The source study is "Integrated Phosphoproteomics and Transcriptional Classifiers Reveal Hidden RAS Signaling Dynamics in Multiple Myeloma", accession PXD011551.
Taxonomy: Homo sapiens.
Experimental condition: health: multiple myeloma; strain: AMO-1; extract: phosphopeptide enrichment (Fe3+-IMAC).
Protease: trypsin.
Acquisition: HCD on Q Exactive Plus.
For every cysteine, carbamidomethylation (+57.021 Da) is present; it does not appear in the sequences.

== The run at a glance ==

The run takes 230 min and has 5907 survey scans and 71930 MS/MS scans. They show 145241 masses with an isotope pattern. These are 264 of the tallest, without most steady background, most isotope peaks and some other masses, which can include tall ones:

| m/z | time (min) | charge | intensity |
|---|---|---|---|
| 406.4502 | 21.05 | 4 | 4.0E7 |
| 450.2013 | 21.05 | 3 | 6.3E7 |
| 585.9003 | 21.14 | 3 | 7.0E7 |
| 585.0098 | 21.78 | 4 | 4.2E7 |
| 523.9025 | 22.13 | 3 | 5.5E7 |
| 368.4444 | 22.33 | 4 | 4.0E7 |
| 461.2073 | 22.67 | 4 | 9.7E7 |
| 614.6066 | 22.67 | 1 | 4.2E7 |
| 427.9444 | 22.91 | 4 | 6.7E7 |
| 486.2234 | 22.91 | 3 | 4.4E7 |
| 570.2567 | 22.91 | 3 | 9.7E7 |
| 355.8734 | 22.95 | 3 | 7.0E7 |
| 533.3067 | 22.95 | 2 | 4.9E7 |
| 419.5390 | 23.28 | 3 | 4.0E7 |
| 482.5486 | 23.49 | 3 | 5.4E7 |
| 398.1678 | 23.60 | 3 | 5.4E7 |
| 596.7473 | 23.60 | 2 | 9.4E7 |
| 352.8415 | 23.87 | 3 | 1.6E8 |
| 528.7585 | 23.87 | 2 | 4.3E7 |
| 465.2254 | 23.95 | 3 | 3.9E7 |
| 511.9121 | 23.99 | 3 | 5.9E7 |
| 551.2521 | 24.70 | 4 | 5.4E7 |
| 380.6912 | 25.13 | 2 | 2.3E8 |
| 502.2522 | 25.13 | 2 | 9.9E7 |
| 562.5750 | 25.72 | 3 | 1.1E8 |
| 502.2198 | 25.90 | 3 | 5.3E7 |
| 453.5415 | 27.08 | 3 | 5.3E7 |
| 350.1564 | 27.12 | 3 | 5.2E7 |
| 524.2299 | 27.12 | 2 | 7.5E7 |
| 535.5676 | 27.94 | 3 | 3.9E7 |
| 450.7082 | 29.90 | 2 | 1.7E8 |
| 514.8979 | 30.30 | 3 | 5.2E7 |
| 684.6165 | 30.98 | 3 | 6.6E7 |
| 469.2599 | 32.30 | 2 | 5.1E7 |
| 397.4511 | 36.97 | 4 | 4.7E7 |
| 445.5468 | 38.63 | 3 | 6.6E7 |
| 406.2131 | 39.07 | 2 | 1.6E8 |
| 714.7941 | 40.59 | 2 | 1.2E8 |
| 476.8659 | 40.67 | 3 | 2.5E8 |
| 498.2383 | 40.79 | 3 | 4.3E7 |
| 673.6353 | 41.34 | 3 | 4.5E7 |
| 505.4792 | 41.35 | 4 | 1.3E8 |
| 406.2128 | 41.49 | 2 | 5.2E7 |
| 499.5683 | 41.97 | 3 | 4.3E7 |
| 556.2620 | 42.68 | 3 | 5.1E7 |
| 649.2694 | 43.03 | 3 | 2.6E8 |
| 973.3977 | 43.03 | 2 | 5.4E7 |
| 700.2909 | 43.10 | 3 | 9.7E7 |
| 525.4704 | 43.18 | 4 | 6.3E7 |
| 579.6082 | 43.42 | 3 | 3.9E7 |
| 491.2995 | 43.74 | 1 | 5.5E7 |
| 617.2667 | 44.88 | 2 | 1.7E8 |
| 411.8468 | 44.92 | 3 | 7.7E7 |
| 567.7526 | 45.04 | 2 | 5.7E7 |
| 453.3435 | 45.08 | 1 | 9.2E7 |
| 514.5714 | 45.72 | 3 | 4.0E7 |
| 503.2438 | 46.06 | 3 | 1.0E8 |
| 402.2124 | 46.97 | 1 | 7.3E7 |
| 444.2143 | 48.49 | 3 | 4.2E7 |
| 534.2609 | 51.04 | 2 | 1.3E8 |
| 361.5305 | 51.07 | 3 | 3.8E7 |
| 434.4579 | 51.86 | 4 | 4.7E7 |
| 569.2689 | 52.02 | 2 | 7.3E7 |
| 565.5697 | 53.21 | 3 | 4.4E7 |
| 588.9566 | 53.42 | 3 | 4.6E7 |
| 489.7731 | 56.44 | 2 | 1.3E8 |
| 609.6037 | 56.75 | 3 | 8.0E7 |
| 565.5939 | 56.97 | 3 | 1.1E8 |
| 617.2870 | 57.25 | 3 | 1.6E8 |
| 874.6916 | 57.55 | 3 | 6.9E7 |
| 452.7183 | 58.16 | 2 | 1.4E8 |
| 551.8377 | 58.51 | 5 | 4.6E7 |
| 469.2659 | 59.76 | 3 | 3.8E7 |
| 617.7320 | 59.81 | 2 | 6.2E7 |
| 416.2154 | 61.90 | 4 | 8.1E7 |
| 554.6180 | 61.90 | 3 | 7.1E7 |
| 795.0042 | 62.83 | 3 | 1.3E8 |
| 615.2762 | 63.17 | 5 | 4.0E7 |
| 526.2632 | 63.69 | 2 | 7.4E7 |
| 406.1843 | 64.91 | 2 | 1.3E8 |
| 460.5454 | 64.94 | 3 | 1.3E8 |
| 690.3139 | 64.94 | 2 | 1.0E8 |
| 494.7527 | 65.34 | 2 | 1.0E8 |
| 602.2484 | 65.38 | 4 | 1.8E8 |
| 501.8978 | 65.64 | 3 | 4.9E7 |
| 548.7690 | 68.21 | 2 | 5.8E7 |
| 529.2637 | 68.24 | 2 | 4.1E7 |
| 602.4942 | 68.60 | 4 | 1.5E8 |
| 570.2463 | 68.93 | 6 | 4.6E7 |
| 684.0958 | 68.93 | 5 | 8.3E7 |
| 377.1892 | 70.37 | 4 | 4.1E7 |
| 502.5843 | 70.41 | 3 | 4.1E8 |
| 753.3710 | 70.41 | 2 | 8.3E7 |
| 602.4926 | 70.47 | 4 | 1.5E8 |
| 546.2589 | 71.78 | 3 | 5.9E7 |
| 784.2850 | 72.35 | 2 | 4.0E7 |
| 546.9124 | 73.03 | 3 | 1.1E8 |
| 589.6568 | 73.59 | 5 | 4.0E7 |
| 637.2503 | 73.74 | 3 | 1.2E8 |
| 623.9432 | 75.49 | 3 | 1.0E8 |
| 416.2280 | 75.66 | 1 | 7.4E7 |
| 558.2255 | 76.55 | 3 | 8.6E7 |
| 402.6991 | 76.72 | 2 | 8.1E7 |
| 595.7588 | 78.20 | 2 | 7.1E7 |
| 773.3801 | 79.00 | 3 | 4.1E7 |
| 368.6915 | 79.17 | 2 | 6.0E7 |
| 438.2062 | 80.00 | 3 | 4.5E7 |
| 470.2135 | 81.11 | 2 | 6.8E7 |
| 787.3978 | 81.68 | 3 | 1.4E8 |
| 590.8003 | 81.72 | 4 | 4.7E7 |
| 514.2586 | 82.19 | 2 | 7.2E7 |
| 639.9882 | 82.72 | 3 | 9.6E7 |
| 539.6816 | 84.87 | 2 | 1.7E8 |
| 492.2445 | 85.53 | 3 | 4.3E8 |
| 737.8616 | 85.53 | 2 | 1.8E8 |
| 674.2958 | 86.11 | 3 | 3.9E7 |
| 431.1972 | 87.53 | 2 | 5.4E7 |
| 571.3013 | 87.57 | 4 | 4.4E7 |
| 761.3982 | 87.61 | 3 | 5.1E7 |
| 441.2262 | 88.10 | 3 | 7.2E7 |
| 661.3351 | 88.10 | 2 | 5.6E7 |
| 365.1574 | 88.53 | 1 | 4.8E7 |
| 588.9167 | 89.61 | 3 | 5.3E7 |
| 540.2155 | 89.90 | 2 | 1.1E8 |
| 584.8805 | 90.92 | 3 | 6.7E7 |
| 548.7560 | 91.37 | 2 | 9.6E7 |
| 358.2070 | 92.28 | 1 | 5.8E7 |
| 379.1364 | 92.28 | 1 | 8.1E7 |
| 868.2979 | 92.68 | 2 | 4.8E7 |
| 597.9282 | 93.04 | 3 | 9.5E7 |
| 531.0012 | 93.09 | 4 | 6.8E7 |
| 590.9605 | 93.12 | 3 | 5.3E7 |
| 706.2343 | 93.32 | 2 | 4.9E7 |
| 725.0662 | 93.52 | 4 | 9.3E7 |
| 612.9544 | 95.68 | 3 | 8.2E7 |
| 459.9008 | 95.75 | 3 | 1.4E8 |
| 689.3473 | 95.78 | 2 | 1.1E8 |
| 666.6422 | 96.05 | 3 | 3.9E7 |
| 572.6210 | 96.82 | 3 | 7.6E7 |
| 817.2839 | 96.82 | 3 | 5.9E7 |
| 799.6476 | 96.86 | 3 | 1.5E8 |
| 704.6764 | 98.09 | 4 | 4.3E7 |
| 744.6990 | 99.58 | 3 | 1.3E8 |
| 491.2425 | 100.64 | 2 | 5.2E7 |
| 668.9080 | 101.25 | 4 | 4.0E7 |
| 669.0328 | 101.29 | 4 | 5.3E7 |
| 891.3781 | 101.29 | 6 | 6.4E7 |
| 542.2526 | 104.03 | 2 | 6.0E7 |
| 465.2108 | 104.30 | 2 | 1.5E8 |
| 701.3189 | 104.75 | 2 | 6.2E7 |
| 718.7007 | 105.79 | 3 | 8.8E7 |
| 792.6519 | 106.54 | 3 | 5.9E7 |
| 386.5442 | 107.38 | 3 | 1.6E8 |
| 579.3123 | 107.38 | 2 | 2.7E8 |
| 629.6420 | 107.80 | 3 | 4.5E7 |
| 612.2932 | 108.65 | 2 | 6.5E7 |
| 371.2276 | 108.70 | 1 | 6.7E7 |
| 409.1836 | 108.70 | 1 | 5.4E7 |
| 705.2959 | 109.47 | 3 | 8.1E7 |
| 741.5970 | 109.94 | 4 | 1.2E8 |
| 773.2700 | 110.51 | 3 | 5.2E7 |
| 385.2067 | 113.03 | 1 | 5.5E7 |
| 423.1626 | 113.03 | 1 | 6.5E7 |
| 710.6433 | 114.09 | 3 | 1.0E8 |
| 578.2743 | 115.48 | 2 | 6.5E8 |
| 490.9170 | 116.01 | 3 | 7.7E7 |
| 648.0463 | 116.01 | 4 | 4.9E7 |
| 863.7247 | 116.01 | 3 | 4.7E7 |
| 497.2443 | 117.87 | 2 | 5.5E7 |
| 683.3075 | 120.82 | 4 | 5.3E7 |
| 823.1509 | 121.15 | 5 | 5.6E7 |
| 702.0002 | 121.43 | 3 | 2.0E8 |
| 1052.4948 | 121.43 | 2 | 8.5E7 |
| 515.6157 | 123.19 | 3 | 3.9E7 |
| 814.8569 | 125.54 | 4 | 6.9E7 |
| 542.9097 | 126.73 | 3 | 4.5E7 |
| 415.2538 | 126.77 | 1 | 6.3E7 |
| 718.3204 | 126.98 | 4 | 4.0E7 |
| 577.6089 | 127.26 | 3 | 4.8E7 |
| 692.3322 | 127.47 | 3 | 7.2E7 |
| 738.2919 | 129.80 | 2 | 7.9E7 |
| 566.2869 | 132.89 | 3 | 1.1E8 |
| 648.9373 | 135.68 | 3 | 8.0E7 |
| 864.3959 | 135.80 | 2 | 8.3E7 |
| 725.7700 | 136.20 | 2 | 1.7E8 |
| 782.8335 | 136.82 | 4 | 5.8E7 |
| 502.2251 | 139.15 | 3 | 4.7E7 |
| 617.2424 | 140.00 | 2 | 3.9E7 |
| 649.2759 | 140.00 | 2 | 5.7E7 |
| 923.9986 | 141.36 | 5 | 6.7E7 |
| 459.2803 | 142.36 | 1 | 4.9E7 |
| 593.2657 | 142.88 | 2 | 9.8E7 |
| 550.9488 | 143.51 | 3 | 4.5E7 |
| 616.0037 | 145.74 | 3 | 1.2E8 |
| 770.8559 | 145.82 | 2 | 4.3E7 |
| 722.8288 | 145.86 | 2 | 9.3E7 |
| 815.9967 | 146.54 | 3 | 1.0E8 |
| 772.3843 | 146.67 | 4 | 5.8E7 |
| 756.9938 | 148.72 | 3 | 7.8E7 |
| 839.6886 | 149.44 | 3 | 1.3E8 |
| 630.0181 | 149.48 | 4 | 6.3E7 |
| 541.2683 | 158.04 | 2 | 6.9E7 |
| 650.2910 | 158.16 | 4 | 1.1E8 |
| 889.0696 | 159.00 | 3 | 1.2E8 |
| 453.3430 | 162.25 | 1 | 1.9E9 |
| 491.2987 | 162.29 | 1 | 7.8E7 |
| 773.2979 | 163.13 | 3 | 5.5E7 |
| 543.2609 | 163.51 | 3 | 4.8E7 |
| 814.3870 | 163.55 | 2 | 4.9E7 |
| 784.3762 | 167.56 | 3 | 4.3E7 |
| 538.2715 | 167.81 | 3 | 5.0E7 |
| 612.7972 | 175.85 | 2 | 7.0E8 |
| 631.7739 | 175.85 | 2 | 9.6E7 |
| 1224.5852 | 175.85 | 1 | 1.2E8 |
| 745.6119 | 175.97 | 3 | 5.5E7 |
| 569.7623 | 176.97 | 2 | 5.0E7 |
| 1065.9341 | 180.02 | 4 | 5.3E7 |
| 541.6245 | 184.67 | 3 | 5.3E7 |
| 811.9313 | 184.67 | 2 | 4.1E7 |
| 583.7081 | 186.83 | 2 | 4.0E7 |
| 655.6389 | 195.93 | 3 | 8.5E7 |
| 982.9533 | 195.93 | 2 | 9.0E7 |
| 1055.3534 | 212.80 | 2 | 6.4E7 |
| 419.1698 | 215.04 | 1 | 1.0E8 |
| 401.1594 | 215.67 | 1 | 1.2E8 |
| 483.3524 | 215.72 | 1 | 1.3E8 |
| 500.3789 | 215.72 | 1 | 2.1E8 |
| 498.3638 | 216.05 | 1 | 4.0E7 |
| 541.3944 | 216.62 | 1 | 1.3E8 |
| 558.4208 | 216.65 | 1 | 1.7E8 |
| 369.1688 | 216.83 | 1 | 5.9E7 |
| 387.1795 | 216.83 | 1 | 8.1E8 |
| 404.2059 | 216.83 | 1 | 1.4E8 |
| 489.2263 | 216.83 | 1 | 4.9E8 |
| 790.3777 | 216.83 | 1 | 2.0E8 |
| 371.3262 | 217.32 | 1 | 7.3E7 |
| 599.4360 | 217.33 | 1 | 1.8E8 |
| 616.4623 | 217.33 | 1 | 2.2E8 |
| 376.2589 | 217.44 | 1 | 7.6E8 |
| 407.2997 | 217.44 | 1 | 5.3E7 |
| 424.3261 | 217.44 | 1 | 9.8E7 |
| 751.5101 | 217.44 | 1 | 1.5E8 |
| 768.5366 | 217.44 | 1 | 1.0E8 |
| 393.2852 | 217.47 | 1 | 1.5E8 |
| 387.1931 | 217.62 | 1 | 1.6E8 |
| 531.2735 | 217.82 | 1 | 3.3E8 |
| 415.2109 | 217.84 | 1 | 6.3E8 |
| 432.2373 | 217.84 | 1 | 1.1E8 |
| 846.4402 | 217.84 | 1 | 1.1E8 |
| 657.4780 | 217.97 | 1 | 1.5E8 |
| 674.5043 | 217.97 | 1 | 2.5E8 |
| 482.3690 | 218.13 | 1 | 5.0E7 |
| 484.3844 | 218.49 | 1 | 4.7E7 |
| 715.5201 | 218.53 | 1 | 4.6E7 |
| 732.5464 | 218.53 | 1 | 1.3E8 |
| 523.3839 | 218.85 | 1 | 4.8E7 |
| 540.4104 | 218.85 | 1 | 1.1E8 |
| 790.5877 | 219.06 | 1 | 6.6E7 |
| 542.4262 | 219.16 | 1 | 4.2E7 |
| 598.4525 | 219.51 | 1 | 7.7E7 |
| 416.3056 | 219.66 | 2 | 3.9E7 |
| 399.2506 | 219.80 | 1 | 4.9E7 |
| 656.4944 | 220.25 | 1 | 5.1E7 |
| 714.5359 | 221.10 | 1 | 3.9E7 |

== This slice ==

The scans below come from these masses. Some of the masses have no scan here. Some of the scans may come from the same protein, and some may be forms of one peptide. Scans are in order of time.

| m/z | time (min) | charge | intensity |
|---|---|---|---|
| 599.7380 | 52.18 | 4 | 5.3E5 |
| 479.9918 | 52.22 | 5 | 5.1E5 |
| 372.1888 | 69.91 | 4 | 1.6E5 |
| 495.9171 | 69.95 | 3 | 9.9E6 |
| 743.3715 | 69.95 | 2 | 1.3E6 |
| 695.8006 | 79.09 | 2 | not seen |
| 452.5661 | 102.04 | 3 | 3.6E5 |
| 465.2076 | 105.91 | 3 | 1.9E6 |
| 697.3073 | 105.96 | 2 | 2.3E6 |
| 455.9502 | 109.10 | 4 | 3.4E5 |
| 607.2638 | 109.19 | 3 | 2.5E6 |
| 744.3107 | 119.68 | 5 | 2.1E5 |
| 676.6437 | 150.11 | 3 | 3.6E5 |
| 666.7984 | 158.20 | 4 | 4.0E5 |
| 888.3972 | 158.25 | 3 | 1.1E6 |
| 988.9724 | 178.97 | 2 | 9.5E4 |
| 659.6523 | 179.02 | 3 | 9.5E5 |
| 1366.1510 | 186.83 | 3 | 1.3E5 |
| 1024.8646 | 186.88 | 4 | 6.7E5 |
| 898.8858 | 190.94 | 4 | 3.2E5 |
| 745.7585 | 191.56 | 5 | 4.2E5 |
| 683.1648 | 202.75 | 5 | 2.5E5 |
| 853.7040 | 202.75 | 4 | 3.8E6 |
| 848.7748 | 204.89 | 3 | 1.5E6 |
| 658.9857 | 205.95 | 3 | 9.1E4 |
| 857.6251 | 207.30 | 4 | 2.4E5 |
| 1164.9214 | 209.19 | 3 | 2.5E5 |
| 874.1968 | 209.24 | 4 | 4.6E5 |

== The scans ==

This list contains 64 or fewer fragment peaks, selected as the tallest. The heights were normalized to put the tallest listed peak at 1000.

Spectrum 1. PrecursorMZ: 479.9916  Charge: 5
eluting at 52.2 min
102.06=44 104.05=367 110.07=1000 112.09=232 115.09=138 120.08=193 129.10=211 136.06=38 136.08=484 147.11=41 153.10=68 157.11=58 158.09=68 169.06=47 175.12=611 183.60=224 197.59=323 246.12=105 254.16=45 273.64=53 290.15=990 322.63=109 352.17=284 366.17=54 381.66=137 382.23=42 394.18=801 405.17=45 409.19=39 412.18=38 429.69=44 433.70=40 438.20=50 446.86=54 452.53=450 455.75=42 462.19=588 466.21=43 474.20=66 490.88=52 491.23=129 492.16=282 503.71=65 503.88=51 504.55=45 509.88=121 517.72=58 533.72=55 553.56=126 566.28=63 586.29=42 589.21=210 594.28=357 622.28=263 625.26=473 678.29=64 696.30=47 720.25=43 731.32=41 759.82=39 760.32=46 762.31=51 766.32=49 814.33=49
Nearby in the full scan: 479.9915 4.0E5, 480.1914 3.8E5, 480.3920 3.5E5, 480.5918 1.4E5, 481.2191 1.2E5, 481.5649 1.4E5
Matched peaks: 175.12 = y1, 290.15 = y2, 405.17 = y3, 462.19 = y4, 625.26 = y5, 762.31 = y6, 381.66 = y6++, 474.20 = y8++, 678.29 = y11++, 452.53 = y11+++, 490.88 = y12+++, 509.88 = y13+++, 553.56 = y14+++, 157.11 = y1-H2O, 158.09 = y1-NH3, 169.06 = b2-H2O, 492.16 = b4-H2O, 589.21 = b5-H2O, 720.25 = b6-H2O, 102.06 = a1, 254.16 = int RP, 409.19 = int DHR, 466.21 = int GDHR, 104.05 = Imm-M, 110.07 = Imm-H, 112.09 = Imm-R-NH3, 136.08 = Imm-Y
Possible peptides:
* EGS(ph)RPMMGDHRDGQHYGDDR (99%)
Source protein: Scaffold attachment factor B2 (SAFB2, Q14151)

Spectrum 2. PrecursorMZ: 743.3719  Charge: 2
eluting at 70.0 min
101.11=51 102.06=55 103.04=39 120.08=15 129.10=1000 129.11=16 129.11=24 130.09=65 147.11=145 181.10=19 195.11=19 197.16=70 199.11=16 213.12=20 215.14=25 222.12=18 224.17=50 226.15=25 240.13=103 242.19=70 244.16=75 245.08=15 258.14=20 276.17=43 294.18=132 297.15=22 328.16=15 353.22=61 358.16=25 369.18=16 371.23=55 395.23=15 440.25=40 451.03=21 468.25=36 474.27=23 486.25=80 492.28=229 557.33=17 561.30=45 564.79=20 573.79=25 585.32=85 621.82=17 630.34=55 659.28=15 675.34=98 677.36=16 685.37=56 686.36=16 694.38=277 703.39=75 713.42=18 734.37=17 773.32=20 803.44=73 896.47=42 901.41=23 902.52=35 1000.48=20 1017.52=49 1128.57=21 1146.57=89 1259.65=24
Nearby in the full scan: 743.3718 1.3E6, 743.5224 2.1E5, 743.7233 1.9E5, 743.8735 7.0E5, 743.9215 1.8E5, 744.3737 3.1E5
Matched peaks: 147.11 = y1, 294.18 = y2, 395.23 = y3, 492.28 = y4, 659.28 = y5, 773.32 = y6, 901.41 = y7, 1000.48 = y8, 242.19 = b2, 371.23 = b3, 486.25 = b4, 585.32 = b5, 713.42 = b6, 129.10 = y1-H2O, 130.09 = y1-NH3, 276.17 = y2-H2O, 474.27 = y4-H2O, 561.30 = y5-H3PO4, 675.34 = y6-H3PO4, 803.44 = y7-H3PO4, 902.52 = y8-H3PO4, 1146.57 = y10-H3PO4, 573.79 = y10-H3PO4++, 630.34 = y11-H3PO4++, 224.17 = b2-H2O, 353.22 = b3-H2O, 468.25 = b4-H2O, 101.11 = a1, 557.33 = a5, 694.38 = prec-H3PO4++, 734.37 = prec-H2O++, 181.10 = int PT-H2O, 199.11 = int PT, 245.08 = int ED, 358.16 = int LED, 102.06 = Imm-E, 120.08 = Imm-F
Possible peptides:
* KLEDVKNS(ph)PTFK (99%)
Source protein: Tumor protein D52 (TPD52, P55327)

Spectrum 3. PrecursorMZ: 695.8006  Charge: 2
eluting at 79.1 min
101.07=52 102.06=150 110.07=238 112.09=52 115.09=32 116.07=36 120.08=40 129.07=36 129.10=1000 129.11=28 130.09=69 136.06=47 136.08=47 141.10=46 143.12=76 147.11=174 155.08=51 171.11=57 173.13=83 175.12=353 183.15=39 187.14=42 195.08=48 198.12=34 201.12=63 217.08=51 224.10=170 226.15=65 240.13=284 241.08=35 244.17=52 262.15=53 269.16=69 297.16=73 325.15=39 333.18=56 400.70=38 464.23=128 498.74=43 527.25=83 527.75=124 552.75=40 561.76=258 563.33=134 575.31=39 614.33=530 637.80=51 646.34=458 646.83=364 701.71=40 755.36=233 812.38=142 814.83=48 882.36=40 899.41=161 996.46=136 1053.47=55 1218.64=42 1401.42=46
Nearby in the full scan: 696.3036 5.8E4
Matched peaks: 175.12 = y1, 262.15 = y2, 333.18 = y3, 464.23 = y4, 755.36 = y7, 812.38 = y8, 899.41 = y9, 996.46 = y10, 498.74 = y10++, 1053.47 = y11, 527.25 = y11++, 171.11 = b2, 561.76 = y12-H3PO4++, 240.13 = b3-H3PO4, 297.16 = b4-H3PO4, 143.12 = a2, 110.07 = Imm-H, 112.09 = Imm-R-NH3
Possible peptides:
* GLS(ph)GPSGPGHMASR (99%)
Source protein: Scaffold attachment factor B2 (SAFB2, Q14151)

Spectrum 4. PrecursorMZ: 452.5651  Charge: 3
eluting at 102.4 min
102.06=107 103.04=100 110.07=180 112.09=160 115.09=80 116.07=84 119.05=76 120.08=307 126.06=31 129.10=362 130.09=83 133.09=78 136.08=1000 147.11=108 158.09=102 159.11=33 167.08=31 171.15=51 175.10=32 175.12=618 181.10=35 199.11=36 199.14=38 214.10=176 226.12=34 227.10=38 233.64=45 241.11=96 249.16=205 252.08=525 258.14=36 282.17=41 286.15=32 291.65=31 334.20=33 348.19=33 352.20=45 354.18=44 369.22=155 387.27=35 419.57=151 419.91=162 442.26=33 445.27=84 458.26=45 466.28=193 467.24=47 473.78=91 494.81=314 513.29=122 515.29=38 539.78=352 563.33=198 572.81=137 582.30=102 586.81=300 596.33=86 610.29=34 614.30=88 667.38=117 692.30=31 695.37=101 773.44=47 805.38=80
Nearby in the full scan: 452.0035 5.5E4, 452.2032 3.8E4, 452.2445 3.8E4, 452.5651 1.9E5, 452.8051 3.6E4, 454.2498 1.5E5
Matched peaks: 175.12 = y1, 369.22 = y3, 466.28 = y4, 233.64 = y4++, 563.33 = y5, 282.17 = y5++, 445.27 = y8++, 473.78 = y9++, 158.09 = y1-NH3, 352.20 = y3-NH3, 572.81 = y11-H3PO4++, 582.30 = b6-H3PO4, 291.65 = b6-H3PO4++, 348.19 = b7-H3PO4++, 419.91 = prec-H3PO4+++, 102.06 = Imm-E, 112.09 = Imm-R-NH3
Possible peptides:
* LS(ph)EGRGLPPPPR (99%)
Source protein: Scaffold attachment factor B2 (SAFB2, Q14151)

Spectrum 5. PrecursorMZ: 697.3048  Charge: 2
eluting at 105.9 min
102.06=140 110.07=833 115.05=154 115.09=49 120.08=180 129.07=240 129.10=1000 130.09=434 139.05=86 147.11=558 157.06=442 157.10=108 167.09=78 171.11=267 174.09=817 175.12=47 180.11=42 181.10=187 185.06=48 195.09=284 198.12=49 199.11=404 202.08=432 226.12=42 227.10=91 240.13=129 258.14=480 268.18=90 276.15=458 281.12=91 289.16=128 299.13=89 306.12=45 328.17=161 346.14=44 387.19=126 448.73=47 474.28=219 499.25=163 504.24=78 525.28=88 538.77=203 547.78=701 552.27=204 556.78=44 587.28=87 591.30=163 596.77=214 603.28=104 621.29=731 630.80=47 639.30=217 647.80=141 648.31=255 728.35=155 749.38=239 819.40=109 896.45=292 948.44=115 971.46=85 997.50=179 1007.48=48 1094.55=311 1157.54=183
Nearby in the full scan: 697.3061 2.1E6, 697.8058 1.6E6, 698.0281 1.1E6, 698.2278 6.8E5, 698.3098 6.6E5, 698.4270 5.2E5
Matched peaks: 147.11 = y1, 276.15 = y2, 552.27 = y4, 596.77 = y9++, 202.08 = b2, 299.13 = b3, 129.10 = y1-H2O, 130.09 = y1-NH3, 258.14 = y2-H2O, 387.19 = y3-H2O, 621.29 = y5-H3PO4, 749.38 = y6-H3PO4, 896.45 = y7-H3PO4, 448.73 = y7-H3PO4++, 997.50 = y8-H3PO4, 499.25 = y8-H3PO4++, 1094.55 = y9-H3PO4, 547.78 = y9-H3PO4++, 591.30 = y10-H3PO4++, 185.06 = b2-NH3, 281.12 = b3-H2O, 174.09 = a2, 648.31 = prec-H3PO4++, 171.11 = int PT-CO, 181.10 = int PT-H2O, 199.11 = int PT, 102.06 = Imm-E, 120.08 = Imm-F
Possible peptides:
* NSPTFKS(ph)FEEK (99%)
Source protein: Tumor protein D52 (TPD52, P55327)

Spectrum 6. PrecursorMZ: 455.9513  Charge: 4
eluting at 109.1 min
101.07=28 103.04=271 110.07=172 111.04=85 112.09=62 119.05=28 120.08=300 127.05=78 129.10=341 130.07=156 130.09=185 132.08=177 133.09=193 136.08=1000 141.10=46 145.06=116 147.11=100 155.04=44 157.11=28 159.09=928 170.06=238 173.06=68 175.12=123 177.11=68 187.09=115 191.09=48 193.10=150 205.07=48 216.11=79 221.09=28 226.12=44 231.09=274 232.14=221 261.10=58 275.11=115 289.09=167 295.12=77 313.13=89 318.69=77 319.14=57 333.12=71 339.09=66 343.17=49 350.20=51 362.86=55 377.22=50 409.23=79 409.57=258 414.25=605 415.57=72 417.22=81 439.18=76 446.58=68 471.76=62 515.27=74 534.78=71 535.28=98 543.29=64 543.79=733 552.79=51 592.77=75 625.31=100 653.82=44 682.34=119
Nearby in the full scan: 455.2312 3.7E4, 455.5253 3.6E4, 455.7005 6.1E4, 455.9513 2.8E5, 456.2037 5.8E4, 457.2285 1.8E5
Matched peaks: 175.12 = y1, 232.14 = y2, 592.77 = y10++, 173.06 = b2, 157.11 = y1-H2O, 343.17 = y3-H2O, 543.29 = y5-H3PO4, 350.20 = y6-H3PO4++, 414.25 = y7-H3PO4++, 471.76 = y8-H3PO4++, 515.27 = y9-H3PO4++, 543.79 = y10-H3PO4++, 625.31 = y11-H3PO4++, 653.82 = y12-H3PO4++, 682.34 = y13-H3PO4++, 155.04 = b2-H2O, 145.06 = a2, 193.10 = int GY-CO, 221.09 = int GY, 112.09 = Imm-R-NH3, 136.08 = Imm-Y, 159.09 = Imm-W
Possible peptides:
* DGWGGYGSDKRLS(ph)EGR as its M+1 isotope (99%)
Source protein: Scaffold attachment factor B2 (SAFB2, Q14151)

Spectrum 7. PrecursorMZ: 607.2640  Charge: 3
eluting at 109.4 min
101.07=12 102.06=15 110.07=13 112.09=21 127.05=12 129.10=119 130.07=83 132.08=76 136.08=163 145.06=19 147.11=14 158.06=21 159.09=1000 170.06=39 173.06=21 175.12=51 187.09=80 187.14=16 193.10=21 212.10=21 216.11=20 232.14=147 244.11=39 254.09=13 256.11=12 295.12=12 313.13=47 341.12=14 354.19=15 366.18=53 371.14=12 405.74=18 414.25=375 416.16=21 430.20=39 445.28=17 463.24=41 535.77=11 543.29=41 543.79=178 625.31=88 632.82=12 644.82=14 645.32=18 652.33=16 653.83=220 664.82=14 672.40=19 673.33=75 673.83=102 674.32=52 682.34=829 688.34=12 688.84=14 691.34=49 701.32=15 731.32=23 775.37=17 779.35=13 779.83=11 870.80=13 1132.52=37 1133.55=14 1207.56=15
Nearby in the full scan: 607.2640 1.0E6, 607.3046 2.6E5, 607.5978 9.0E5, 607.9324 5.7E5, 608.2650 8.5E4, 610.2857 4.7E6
Matched peaks: 175.12 = y1, 232.14 = y2, 463.24 = y7++, 731.32 = y13++, 173.06 = b2, 416.16 = b4, 430.20 = y4-H3PO4, 543.29 = y5-H3PO4, 414.25 = y7-H3PO4++, 543.79 = y10-H3PO4++, 625.31 = y11-H3PO4++, 653.83 = y12-H3PO4++, 682.34 = y13-H3PO4++, 341.12 = b3-H2O, 145.06 = a2, 216.11 = int GW-CO, 244.11 = int GW, 102.06 = Imm-E, 112.09 = Imm-R-NH3, 136.08 = Imm-Y, 159.09 = Imm-W
Possible peptides:
* DGWGGYGSDKRLS(ph)EGR (99%)
Source protein: Scaffold attachment factor B2 (SAFB2, Q14151)

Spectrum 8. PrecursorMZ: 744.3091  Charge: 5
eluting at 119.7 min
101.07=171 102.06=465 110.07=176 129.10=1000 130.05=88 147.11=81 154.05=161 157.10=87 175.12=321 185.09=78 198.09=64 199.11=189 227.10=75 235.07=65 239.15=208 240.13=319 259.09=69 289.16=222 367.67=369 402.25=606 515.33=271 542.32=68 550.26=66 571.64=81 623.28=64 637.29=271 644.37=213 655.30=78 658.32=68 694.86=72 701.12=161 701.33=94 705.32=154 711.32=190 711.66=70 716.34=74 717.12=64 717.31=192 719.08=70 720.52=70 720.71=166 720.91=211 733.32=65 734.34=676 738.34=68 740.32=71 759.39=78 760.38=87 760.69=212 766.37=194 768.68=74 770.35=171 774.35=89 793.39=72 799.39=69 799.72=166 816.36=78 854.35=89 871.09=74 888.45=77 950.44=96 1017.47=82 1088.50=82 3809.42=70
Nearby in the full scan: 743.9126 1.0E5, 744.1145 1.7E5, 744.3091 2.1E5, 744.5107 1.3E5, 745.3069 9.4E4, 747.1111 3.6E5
Matched peaks: -
Possible peptides: no confident match

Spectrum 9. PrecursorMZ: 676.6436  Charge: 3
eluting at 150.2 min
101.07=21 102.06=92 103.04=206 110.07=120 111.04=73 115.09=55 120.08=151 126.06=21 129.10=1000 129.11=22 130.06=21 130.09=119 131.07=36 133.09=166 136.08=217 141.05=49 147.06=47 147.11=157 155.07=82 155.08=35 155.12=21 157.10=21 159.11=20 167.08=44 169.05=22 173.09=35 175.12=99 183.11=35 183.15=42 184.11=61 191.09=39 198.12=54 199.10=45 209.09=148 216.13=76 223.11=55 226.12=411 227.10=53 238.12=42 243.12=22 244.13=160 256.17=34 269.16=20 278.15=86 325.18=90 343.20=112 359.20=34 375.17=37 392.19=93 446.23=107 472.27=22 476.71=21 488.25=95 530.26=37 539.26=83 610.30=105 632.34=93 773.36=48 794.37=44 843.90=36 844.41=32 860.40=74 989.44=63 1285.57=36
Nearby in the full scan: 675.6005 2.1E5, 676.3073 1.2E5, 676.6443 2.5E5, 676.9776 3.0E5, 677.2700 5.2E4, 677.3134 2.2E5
Matched peaks: 147.11 = y1, 278.15 = y2, 392.19 = y3, 539.26 = y4, 610.30 = y5, 773.36 = y6, 860.40 = y7, 989.44 = y8, 244.13 = b2, 343.20 = b3, 129.10 = y1-H2O, 130.09 = y1-NH3, 375.17 = y3-NH3, 1285.57 = y11-H3PO4, 794.37 = y14-H3PO4++, 226.12 = b2-H2O, 227.10 = b2-NH3, 325.18 = b3-H2O, 216.13 = a2, 102.06 = Imm-E, 120.08 = Imm-F, 136.08 = Imm-Y
Possible peptides:
* DKVSSKNS(ph)LESYAFNMK (65%)
* DKVSS(ph)KNSLESYAFNMK (20%)
* DKVS(ph)SKNSLESYAFNMK (10%)
Localization is not certain.
Source protein: Heat shock cognate 71 kDa protein (HSPA8, P11142)

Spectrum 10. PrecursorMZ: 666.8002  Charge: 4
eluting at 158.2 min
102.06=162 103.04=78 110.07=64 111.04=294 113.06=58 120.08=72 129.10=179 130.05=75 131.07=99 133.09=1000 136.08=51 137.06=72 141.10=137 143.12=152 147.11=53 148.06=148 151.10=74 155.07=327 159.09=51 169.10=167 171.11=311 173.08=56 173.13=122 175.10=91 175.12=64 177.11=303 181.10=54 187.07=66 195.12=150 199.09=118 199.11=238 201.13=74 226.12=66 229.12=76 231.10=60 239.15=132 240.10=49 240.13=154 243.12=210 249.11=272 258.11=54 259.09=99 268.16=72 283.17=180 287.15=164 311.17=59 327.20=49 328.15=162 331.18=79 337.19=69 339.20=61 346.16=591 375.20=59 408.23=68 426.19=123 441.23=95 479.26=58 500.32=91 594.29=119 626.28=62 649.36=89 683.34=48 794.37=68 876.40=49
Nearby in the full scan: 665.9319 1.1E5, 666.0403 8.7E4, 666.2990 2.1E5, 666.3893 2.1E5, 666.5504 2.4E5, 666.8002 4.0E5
Matched peaks: 148.06 = y1, 249.11 = y2, 346.16 = y3, 171.11 = b2, 268.16 = b3, 339.20 = b4, 649.36 = b8, 130.05 = y1-H2O, 231.10 = y2-H2O, 328.15 = y3-H2O, 143.12 = a2, 240.13 = int APA, 258.11 = int AAD, 311.17 = int APAA, 337.19 = int APAP, 408.23 = int PAPAA, 426.19 = int PAAAD, 479.26 = int PAPAAA, 102.06 = Imm-E
Possible peptides:
* VAPAPAAADAEVEQTDAES(ph)KDAVPTE as its M+2 isotope (60%)
* VAPAPAAADAEVEQT(ph)DAESKDAVPTE as its M+2 isotope (30%)
Localization is not certain.
Source protein: A-kinase anchor protein 8 (AKAP8, O43823)

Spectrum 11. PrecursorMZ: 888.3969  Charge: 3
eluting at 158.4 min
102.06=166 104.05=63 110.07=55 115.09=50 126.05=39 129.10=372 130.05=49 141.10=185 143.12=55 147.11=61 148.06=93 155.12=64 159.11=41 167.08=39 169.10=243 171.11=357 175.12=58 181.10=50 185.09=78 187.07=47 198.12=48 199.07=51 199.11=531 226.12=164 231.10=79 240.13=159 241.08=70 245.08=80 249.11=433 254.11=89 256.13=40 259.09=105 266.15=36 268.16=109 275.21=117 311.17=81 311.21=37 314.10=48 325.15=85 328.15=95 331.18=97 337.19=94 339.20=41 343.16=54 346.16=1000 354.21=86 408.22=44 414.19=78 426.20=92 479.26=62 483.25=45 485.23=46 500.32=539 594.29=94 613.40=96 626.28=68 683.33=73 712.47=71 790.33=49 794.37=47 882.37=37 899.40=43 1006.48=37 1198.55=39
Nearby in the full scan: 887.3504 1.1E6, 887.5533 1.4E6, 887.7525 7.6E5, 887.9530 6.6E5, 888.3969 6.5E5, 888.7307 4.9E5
Matched peaks: 148.06 = y1, 249.11 = y2, 346.16 = y3, 171.11 = b2, 268.16 = b3, 339.20 = b4, 130.05 = y1-H2O, 231.10 = y2-H2O, 328.15 = y3-H2O, 143.12 = a2, 311.21 = a4, 240.13 = int APA, 266.15 = int PAP, 311.17 = int APAA, 337.19 = int APAP, 408.22 = int PAPAA, 426.20 = int PAAAD, 479.26 = int PAPAAA, 102.06 = Imm-E
Possible peptides:
* VAPAPAAADAEVEQTDAES(ph)KDAVPTE as its M+1 isotope (50%)
* VAPAPAAADAEVEQT(ph)DAESKDAVPTE as its M+1 isotope (10%)
Localization is not certain.
Source protein: A-kinase anchor protein 8 (AKAP8, O43823), if the peptide is right

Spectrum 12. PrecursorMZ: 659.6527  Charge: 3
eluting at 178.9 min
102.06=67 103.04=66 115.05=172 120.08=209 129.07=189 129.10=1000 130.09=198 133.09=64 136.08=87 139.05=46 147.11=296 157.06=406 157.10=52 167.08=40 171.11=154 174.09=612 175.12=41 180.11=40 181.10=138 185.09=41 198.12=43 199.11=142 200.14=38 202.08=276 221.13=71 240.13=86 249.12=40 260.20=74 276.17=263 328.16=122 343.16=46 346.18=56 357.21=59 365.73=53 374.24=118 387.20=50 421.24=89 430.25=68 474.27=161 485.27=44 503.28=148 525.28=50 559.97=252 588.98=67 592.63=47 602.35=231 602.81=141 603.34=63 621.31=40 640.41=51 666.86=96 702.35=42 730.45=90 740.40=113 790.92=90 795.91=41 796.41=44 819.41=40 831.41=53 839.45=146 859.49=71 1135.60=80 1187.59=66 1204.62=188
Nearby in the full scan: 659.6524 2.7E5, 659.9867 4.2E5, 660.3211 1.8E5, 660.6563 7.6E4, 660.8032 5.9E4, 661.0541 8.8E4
Compared with scan 5, this peptide measures about 583.34 Da heavier. Shared peaks include scan 5's b2 and y1. Moved by the same mass: that scan's y2 to 859.49 (y7 here), y4 to 1135.60 (y9 here).
Matched peaks: 147.11 = y1, 260.20 = y2, 374.24 = y3, 503.28 = y4, 602.35 = y5, 730.45 = y6, 365.73 = y6++, 859.49 = y7, 430.25 = y7++, 1135.60 = y9, 202.08 = b2, 129.10 = y1-H2O, 130.09 = y1-NH3, 357.21 = y3-NH3, 485.27 = y4-H2O, 421.24 = y7-H2O++, 1204.62 = y10-H3PO4, 602.81 = y10-H3PO4++, 666.86 = y11-H3PO4++, 740.40 = y12-H3PO4++, 790.92 = y13-H3PO4++, 839.45 = y14-H3PO4++, 174.09 = a2, 157.10 = int SP-CO, 167.08 = int SP-H2O, 171.11 = int PT-CO, 181.10 = int PT-H2O, 185.09 = int SP, 199.11 = int PT, 221.13 = int TF-CO, 249.12 = int TF, 276.17 = int FK, 328.16 = int PTF-H2O, 343.16 = int VEN, 346.18 = int PTF, 474.27 = int PTFK, 102.06 = Imm-E, 120.08 = Imm-F
Possible peptides:
* NSPTFKS(ph)FEEKVENLK (99%)
Source protein: Tumor protein D52 (TPD52, P55327)

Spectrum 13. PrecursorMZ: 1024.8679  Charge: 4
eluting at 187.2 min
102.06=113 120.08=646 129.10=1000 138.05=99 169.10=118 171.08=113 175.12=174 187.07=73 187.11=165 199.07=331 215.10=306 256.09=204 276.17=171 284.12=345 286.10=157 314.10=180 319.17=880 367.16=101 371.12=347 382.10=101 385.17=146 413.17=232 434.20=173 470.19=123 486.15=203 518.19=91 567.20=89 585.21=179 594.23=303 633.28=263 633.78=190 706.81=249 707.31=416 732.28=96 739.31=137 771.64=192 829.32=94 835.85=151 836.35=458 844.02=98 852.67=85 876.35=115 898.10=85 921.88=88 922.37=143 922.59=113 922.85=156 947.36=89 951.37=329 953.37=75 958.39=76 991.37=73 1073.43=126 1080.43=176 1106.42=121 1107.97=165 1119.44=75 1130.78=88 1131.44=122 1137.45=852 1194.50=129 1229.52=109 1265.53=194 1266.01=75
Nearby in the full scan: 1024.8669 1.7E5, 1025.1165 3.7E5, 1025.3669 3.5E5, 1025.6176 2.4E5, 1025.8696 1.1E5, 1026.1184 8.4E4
Matched peaks: 175.12 = y1, 319.17 = y3, 434.20 = y4, 594.23 = y5, 707.31 = y6, 836.35 = y7, 951.37 = y8, 1080.43 = y9, 1137.45 = y10, 1265.53 = y11, 706.81 = y12++, 835.85 = y14++, 921.88 = y16++, 771.64 = y19+++, 852.67 = y22+++, 876.35 = y23+++, 215.10 = b2, 382.10 = b3, 1119.44 = y10-H2O, 1107.97 = y19-H3PO4++, 1229.52 = y22-H3PO4++, 284.12 = b3-H3PO4, 413.17 = b4-H3PO4, 470.19 = b5-H3PO4, 585.21 = b6-H3PO4, 732.28 = b7-H3PO4, 187.11 = a2, 187.07 = int EG, 276.17 = int FK, 102.06 = Imm-E, 120.08 = Imm-F
Possible peptides:
* VDS(ph)EGDFS(ph)ENDDAAGDFRS(ph)GDEEFKGEDELCDSGR (98%)
Source protein: A-kinase anchor protein 8 (AKAP8, O43823)

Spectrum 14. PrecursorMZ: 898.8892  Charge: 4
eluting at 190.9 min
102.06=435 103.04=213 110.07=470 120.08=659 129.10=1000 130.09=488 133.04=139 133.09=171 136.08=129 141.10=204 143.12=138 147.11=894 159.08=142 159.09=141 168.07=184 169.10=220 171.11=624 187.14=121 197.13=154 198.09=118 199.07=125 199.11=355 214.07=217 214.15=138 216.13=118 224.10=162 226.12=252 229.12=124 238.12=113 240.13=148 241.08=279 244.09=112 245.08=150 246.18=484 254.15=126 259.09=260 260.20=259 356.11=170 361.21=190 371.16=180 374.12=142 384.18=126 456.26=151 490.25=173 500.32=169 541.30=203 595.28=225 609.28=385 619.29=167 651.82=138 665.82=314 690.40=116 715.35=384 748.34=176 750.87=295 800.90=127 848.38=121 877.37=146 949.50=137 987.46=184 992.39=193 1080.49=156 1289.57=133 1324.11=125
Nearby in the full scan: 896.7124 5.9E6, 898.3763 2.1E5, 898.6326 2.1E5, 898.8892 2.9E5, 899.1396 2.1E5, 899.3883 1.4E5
Matched peaks: 147.11 = y1, 260.20 = y2, 187.14 = y3++, 690.40 = y6, 949.50 = y8, 199.11 = b2, 371.16 = b4, 848.38 = b8, 129.10 = y1-H2O, 130.09 = y1-NH3, 238.12 = b3-H2O, 171.11 = a2, 102.06 = Imm-E, 120.08 = Imm-F, 133.04 = Imm-C(cam), 159.09 = Imm-W
Possible peptides:
* PTGDFDSKPS(ph)WADQVEEEGEDDKCVTSELLK as its M+1 isotope (70%)
* PTGDFDS(ph)KPSWADQVEEEGEDDKCVTSELLK as its M+1 isotope (15%)
* PTGDFDSKPS(ph)WADQ(deam)VEEEGEDDKCVTSELLK (5%)
Source protein: Eukaryotic translation initiation factor 3 subunit G (EIF3G, O75821)

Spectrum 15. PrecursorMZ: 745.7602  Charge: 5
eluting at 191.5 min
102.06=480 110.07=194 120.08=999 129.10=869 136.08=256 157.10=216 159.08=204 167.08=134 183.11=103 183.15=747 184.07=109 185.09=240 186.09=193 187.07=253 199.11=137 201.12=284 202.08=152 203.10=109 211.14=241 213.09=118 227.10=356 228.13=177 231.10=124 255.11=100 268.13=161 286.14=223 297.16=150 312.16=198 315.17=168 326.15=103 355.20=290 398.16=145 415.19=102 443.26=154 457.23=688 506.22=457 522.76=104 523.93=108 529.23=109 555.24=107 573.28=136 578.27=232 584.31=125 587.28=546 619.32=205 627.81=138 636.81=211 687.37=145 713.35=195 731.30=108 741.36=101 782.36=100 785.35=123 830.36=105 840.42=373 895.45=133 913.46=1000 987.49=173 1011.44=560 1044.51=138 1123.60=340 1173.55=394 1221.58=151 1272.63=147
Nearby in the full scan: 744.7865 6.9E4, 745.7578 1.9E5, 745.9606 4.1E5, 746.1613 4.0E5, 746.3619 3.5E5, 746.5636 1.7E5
Matched peaks: 785.35 = y6, 1011.44 = y8, 506.22 = y8++, 1221.58 = y10, 157.10 = b2, 315.17 = b4, 443.26 = b5, 840.42 = b10, 987.49 = b11, 1044.51 = b12, 522.76 = b12++, 1173.55 = b13, 587.28 = b13++, 1272.63 = b14, 636.81 = b14++, 201.12 = y2-H3PO4, 687.37 = y6-H3PO4, 913.46 = y8-H3PO4, 457.23 = y8-H3PO4++, 1123.60 = y10-H3PO4, 297.16 = b4-H2O, 578.27 = b13-H2O++, 627.81 = b14-H2O++, 129.10 = a2, 159.08 = int GT, 183.15 = int PL-CO, 184.07 = int NS-H2O, 185.09 = int TT-H2O, 186.09 = int AN, 187.07 = int GE, 199.11 = int EP-CO, 202.08 = int NS, 203.10 = int TT, 211.14 = int PL, 213.09 = int TE-H2O, 227.10 = int EP, 228.13 = int LN, 231.10 = int TE, 268.13 = int GEV-H2O, 286.14 = int GEV, 355.20 = int PEK, 398.16 = int PAGGD, 584.31 = int PEKTQ, 713.35 = int PEKTQE, 102.06 = Imm-E, 120.08 = Imm-F
Possible peptides:
* VGGTKPAGGDFGEVLNSAANASATTTEPLPEKTQES(ph)L (80%)
* VGGTKPAGGDFGEVLNSAANASATTTEPLPEKT(ph)QESL (10%)
Localization is not certain.
Source protein: Tumor protein D52 (TPD52, P55327)

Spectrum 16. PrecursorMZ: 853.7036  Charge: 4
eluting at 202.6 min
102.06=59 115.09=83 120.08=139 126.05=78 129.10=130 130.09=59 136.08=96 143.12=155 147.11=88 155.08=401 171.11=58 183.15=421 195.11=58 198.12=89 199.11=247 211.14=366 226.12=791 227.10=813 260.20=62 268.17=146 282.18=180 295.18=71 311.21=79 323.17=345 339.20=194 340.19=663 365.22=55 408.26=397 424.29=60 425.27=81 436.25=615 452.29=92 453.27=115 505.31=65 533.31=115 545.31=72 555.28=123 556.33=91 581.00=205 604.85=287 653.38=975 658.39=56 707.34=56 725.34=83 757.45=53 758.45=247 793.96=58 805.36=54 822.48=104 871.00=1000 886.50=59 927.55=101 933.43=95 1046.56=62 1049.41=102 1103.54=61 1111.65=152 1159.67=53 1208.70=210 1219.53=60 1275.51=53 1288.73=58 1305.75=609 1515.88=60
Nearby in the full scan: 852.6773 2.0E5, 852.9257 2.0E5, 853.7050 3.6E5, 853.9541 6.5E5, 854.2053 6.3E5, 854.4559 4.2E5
Matched peaks: 147.11 = y1, 260.20 = y2, 545.31 = y5, 658.39 = y6, 757.45 = y7, 886.50 = y8, 1111.65 = y10, 556.33 = y10++, 1208.70 = y11, 604.85 = y11++, 1305.75 = y12, 653.38 = y12++, 1515.88 = y14, 758.45 = y14++, 793.96 = y15++, 822.48 = y16++, 871.00 = y17++, 581.00 = y17+++, 927.55 = y18++, 171.11 = b2, 268.17 = b3, 452.29 = b5, 1219.53 = b12, 129.10 = y1-H2O, 130.09 = y1-NH3, 1288.73 = y12-NH3, 143.12 = a2, 424.29 = a5, 155.08 = int PG, 183.15 = int IP-CO, 195.11 = int PP, 199.11 = int PE-CO, 211.14 = int IP, 226.12 = int PGA, 227.10 = int PE, 282.18 = int PLA, 323.17 = int PGAP, 339.20 = int LPGA, 340.19 = int PEL, 436.25 = int PGAPL, 453.27 = int PELL, 533.31 = int PGAPLP, 555.28 = int PLATGD, 102.06 = Imm-E
Possible peptides:
* GIPLATGDTS(ph)PEPELLPGAPLPPPKEVINGNIK (75%)
* GIPLAT(ph)GDTSPEPELLPGAPLPPPKEVINGNIK (10%)
* GIPLATGDT(ph)SPEPELLPGAPLPPPKEVINGNIK (10%)
Localization is not certain.
Source protein: Eukaryotic translation initiation factor 3 subunit G (EIF3G, O75821)

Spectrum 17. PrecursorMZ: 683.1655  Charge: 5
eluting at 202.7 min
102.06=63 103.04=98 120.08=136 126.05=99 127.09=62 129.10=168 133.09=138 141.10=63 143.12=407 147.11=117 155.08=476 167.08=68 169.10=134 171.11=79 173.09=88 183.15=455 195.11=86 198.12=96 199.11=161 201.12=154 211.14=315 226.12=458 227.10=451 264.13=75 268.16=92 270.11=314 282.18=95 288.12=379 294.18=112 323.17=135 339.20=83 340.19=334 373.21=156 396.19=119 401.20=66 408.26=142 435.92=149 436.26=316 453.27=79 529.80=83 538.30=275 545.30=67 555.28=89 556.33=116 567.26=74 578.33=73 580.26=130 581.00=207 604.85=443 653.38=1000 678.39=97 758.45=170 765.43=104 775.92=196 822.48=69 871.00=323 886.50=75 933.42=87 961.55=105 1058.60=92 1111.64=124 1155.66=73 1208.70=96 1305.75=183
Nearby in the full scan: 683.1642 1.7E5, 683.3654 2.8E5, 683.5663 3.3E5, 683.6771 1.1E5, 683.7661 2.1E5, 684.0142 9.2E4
Matched peaks: 147.11 = y1, 545.30 = y5, 886.50 = y8, 1111.64 = y10, 1208.70 = y11, 604.85 = y11++, 1305.75 = y12, 653.38 = y12++, 435.92 = y12+++, 758.45 = y14++, 822.48 = y16++, 871.00 = y17++, 581.00 = y17+++, 171.11 = b2, 268.16 = b3, 129.10 = y1-H2O, 143.12 = a2, 226.12 = int PGA, 282.18 = int PLA, 323.17 = int PGAP, 339.20 = int LPGA, 340.19 = int PEL, 436.26 = int PGAPL, 453.27 = int PELL, 555.28 = int PLATGD, 102.06 = Imm-E
Possible peptides:
* GIPLATGDTS(ph)PEPELLPGAPLPPPKEVINGNIK (65%)
* GIPLAT(ph)GDTSPEPELLPGAPLPPPKEVINGNIK (15%)
* GIPLATGDT(ph)SPEPELLPGAPLPPPKEVINGNIK (10%)
Localization is not certain.
Source protein: Eukaryotic translation initiation factor 3 subunit G (EIF3G, O75821)

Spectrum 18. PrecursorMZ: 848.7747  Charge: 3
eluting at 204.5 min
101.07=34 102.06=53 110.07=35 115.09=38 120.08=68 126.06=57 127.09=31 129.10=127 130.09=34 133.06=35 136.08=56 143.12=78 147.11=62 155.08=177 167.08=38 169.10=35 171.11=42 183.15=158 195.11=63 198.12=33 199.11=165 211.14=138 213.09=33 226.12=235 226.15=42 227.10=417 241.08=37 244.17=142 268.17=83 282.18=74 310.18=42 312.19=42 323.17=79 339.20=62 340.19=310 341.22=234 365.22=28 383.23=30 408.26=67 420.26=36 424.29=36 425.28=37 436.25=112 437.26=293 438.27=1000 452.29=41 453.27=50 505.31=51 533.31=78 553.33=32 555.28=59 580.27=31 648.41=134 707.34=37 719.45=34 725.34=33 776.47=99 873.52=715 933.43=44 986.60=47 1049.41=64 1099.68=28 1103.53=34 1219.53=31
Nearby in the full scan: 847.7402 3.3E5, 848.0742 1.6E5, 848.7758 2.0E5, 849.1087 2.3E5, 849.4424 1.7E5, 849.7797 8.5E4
Matched peaks: 147.11 = y1, 244.17 = y2, 341.22 = y3, 438.27 = y4, 648.41 = y6, 719.45 = y7, 776.47 = y8, 873.52 = y9, 437.26 = y9++, 986.60 = y10, 1099.68 = y11, 171.11 = b2, 268.17 = b3, 452.29 = b5, 553.33 = b6, 1219.53 = b12, 129.10 = y1-H2O, 130.09 = y1-NH3, 226.15 = y2-H2O, 420.26 = y4-H2O, 143.12 = a2, 424.29 = a5, 127.09 = int PG-CO, 155.08 = int PG, 169.10 = int AP, 183.15 = int IP-CO, 195.11 = int PP, 199.11 = int PE-CO, 211.14 = int IP, 226.12 = int PGA, 227.10 = int PE, 282.18 = int PLA, 323.17 = int PGAP, 339.20 = int LPGA, 340.19 = int PEL, 436.25 = int PGAPL, 453.27 = int PELL, 533.31 = int PGAPLP, 555.28 = int PLATGD, 102.06 = Imm-E
Possible peptides:
* GIPLATGDTS(ph)PEPELLPGAPLPPPK (80%)
* GIPLATGDT(ph)SPEPELLPGAPLPPPK (15%)
Localization is not certain.
Source protein: Eukaryotic translation initiation factor 3 subunit G (EIF3G, O75821)

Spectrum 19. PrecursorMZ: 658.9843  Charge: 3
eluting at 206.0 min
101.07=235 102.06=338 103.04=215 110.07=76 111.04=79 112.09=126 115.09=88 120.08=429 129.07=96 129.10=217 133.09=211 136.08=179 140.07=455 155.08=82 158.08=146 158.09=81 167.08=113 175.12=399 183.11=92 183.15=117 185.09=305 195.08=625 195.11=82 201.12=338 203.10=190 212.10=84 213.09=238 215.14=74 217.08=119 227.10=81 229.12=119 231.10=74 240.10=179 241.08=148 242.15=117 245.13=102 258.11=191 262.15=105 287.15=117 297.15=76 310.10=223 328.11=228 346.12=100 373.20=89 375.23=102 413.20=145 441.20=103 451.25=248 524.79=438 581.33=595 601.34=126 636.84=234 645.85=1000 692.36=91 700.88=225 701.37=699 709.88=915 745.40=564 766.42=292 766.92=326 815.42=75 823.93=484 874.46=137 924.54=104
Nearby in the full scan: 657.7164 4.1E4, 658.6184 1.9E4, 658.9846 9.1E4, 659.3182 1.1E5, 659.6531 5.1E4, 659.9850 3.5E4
Matched peaks: 175.12 = y1, 262.15 = y2, 375.23 = y3, 815.42 = y13++, 231.10 = b2, 346.12 = b3, 158.09 = y1-NH3, 245.13 = y2-NH3, 745.40 = y7-H3PO4, 373.20 = y7-H3PO4++, 451.25 = y8-H3PO4++, 524.79 = y9-H3PO4++, 581.33 = y10-H3PO4++, 645.85 = y11-H3PO4++, 709.88 = y12-H3PO4++, 766.42 = y13-H3PO4++, 823.93 = y14-H3PO4++, 874.46 = y15-H3PO4++, 213.09 = b2-H2O, 328.11 = b3-H2O, 441.20 = b4-H2O, 102.06 = a1, 203.10 = a2, 183.11 = int IS-H2O, 201.12 = int IS, 217.08 = int TD, 229.12 = int DL, 240.10 = int QE-H2O, 242.15 = int LQ, 258.11 = int QE, 101.07 = Imm-Q, 112.09 = Imm-R-NH3, 120.08 = Imm-F, 766.92 = y13-H3PO4++ isotope
Possible peptides:
* ETDLQELFRPFGS(ph)ISR (99%)
Source protein: Eukaryotic translation initiation factor 3 subunit G (EIF3G, O75821)

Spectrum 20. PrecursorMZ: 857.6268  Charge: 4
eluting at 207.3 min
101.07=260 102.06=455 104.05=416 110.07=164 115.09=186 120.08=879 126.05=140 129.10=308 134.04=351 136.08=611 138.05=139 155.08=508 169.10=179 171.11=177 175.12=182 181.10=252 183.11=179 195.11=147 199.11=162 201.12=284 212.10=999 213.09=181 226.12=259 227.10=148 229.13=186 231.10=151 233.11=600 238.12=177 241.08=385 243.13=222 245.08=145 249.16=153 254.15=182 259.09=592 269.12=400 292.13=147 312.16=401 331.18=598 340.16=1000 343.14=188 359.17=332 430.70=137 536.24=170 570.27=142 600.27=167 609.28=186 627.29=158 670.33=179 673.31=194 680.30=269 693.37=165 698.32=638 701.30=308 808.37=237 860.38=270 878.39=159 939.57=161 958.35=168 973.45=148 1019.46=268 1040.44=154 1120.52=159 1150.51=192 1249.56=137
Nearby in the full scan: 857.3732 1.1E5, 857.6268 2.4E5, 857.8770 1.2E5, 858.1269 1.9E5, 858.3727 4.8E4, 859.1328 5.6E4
Matched peaks: 134.04 = y1, 233.11 = y2, 808.37 = b8, 1019.46 = b11, 1150.51 = b12, 249.16 = a2, 212.10 = int PGG, 226.12 = int GAP, 269.12 = int PGGG, 340.16 = int PGGGA, 343.14 = int GGMP, 359.17 = int PGGF, 101.07 = Imm-Q, 102.06 = Imm-E, 104.05 = Imm-M, 120.08 = Imm-F, 136.08 = Imm-Y
Possible peptides:
* LYQSAGGMPGGMPGGFPGGGAPPSGGASS(ph)GPTIEEVD as its M+1 isotope (20%)
* LYQSAGGMPGGMPGGFPGGGAPPSGGASSGPT(ph)IEEVD as its M+1 isotope (20%)
* LYQSAGGMPGGMPGGFPGGGAPPSGGAS(ph)SGPTIEEVD as its M+1 isotope (15%)
Localization is not certain.
Source protein: Heat shock cognate 71 kDa protein (HSPA8, P11142), if the peptide is right

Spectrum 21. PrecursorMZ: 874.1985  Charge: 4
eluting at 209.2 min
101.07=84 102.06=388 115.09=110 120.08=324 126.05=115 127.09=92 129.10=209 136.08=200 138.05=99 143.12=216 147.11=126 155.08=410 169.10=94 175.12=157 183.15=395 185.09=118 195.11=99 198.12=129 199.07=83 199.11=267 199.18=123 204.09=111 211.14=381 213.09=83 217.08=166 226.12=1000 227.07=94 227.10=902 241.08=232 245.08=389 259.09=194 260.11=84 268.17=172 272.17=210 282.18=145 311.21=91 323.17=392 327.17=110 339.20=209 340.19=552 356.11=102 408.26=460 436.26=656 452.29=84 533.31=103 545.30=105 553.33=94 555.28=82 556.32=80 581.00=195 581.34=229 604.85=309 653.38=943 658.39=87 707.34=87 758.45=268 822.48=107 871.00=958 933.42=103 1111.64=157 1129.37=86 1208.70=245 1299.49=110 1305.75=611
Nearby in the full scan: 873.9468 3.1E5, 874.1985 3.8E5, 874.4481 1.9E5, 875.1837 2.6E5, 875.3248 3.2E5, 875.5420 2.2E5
Matched peaks: 147.11 = y1, 545.30 = y5, 658.39 = y6, 1111.64 = y10, 556.32 = y10++, 1208.70 = y11, 604.85 = y11++, 1305.75 = y12, 653.38 = y12++, 758.45 = y14++, 822.48 = y16++, 871.00 = y17++, 581.00 = y17+++, 268.17 = b3, 452.29 = b5, 553.33 = b6, 1299.49 = b12, 129.10 = y1-H2O, 143.12 = a2, 226.12 = int PGA, 282.18 = int PLA, 323.17 = int PGAP, 339.20 = int LPGA, 340.19 = int PEL, 436.26 = int PGAPL, 533.31 = int PGAPLP, 555.28 = int PLATGD, 102.06 = Imm-E, 581.34 = y17+++ isotope
Possible peptides:
* GIPLATGDT(ph)S(ph)PEPELLPGAPLPPPKEVINGNIK as its M+2 isotope (75%)
* GIPLAT(ph)GDTS(ph)PEPELLPGAPLPPPKEVINGNIK as its M+2 isotope (15%)
Localization is not certain.
Source protein: Eukaryotic translation initiation factor 3 subunit G (EIF3G, O75821)

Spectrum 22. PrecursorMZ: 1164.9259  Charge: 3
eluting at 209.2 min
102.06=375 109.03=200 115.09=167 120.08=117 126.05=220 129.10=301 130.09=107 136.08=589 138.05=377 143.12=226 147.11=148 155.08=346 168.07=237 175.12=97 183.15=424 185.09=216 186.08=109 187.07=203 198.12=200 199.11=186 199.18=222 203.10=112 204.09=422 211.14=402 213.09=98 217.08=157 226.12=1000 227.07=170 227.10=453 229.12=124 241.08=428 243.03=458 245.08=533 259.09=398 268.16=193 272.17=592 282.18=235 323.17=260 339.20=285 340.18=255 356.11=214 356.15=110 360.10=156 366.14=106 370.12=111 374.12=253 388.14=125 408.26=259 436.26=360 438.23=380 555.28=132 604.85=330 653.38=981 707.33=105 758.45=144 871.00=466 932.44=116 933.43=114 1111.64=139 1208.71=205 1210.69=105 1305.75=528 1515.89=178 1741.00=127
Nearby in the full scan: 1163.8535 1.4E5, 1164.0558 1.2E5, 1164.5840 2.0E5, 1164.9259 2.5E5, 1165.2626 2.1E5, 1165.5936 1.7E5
Matched peaks: 147.11 = y1, 1111.64 = y10, 1208.71 = y11, 604.85 = y11++, 1305.75 = y12, 653.38 = y12++, 1515.89 = y14, 758.45 = y14++, 1741.00 = y17, 871.00 = y17++, 268.16 = b3, 129.10 = y1-H2O, 130.09 = y1-NH3, 143.12 = a2, 226.12 = int PGA, 282.18 = int PLA, 323.17 = int PGAP, 339.20 = int LPGA, 340.18 = int PEL, 356.15 = int EPE, 436.26 = int PGAPL, 102.06 = Imm-E
Possible peptides:
* GIPLAT(ph)GDTS(ph)PEPELLPGAPLPPPKEVINGNIK as its M+1 isotope (30%)
* GIPLATGDT(ph)S(ph)PEPELLPGAPLPPPKEVINGNIK as its M+1 isotope (20%)
* GIPLAT(ph)GDT(ph)SPEPELLPGAPLPPPKEVINGNIK as its M+1 isotope (5%)
Localization is not certain.
Source protein: Eukaryotic translation initiation factor 3 subunit G (EIF3G, O75821), if the peptide is right

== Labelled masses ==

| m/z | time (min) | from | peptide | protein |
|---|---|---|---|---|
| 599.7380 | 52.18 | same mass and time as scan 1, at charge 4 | EGS(ph)RPMMGDHRDGQHYGDDR | SAFB2 |
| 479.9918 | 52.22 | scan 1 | EGS(ph)RPMMGDHRDGQHYGDDR | SAFB2 |
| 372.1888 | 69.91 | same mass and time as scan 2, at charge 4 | KLEDVKNS(ph)PTFK | TPD52 |
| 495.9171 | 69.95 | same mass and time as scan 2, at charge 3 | KLEDVKNS(ph)PTFK | TPD52 |
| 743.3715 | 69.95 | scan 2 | KLEDVKNS(ph)PTFK | TPD52 |
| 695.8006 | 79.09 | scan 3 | GLS(ph)GPSGPGHMASR | SAFB2 |
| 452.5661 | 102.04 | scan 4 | LS(ph)EGRGLPPPPR | SAFB2 |
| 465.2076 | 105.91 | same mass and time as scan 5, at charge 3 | NSPTFKS(ph)FEEK | TPD52 |
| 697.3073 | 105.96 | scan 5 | NSPTFKS(ph)FEEK | TPD52 |
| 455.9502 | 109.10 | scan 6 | DGWGGYGSDKRLS(ph)EGR as its M+1 isotope | SAFB2 |
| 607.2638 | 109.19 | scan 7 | DGWGGYGSDKRLS(ph)EGR | SAFB2 |
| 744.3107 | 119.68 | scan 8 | no label | - |
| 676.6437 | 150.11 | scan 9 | DKVSSKNS(ph)LESYAFNMK (site uncertain) | HSPA8 |
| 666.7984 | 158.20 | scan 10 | VAPAPAAADAEVEQTDAES(ph)KDAVPTE as its M+2 isotope (site uncertain) | AKAP8 |
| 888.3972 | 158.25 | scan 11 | VAPAPAAADAEVEQTDAES(ph)KDAVPTE as its M+1 isotope (only a guess) | AKAP8, if the peptide is right |
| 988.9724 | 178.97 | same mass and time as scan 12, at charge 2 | NSPTFKS(ph)FEEKVENLK | TPD52 |
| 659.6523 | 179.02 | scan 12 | NSPTFKS(ph)FEEKVENLK | TPD52 |
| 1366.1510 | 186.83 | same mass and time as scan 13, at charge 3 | VDS(ph)EGDFS(ph)ENDDAAGDFRS(ph)GDEEFKGEDELCDSGR | AKAP8 |
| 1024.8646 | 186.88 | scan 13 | VDS(ph)EGDFS(ph)ENDDAAGDFRS(ph)GDEEFKGEDELCDSGR | AKAP8 |
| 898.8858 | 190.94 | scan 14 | PTGDFDSKPS(ph)WADQVEEEGEDDKCVTSELLK as its M+1 isotope (modification uncertain) | EIF3G |
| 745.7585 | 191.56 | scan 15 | VGGTKPAGGDFGEVLNSAANASATTTEPLPEKTQES(ph)L (site uncertain) | TPD52 |
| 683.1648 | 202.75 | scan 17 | GIPLATGDTS(ph)PEPELLPGAPLPPPKEVINGNIK (site uncertain) | EIF3G |
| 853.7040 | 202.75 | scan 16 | GIPLATGDTS(ph)PEPELLPGAPLPPPKEVINGNIK (site uncertain) | EIF3G |
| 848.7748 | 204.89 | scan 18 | GIPLATGDTS(ph)PEPELLPGAPLPPPK (site uncertain) | EIF3G |
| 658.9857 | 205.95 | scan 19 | ETDLQELFRPFGS(ph)ISR | EIF3G |
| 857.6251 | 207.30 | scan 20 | LYQSAGGMPGGMPGGFPGGGAPPSGGASS(ph)GPTIEEVD as its M+1 isotope (only a guess) | HSPA8, if the peptide is right |
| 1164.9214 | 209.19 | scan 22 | GIPLAT(ph)GDTS(ph)PEPELLPGAPLPPPKEVINGNIK as its M+1 isotope (only a guess) | EIF3G, if the peptide is right |
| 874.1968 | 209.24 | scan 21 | GIPLATGDT(ph)S(ph)PEPELLPGAPLPPPKEVINGNIK as its M+2 isotope (site uncertain) | EIF3G |

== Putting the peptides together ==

- Scans 1, 3, 4, 6 and 7: 4 peptides of Scaffold attachment factor B2 (SAFB2, Q14151). These scans cover residues 785-804, 820-842 and 884-897 of its 953 residues.
- Scans 2, 5, 12 and 15: 4 peptides of Tumor protein D52 (TPD52, P55327). These scans cover residues 164-185 and 188-224 of its 224 residues.
- Scans 10 and 13: 2 peptides of A-kinase anchor protein 8 (AKAP8, O43823). These scans cover residues 321-355 and 667-692 of its 692 residues. Scan 11 may belong here too.
- Scans 14, 16, 17, 18, 19 and 21: 4 peptides of Eukaryotic translation initiation factor 3 subunit G (EIF3G, O75821). These scans cover residues 2-65 and 252-267 of its 320 residues. Scan 22 may belong here too.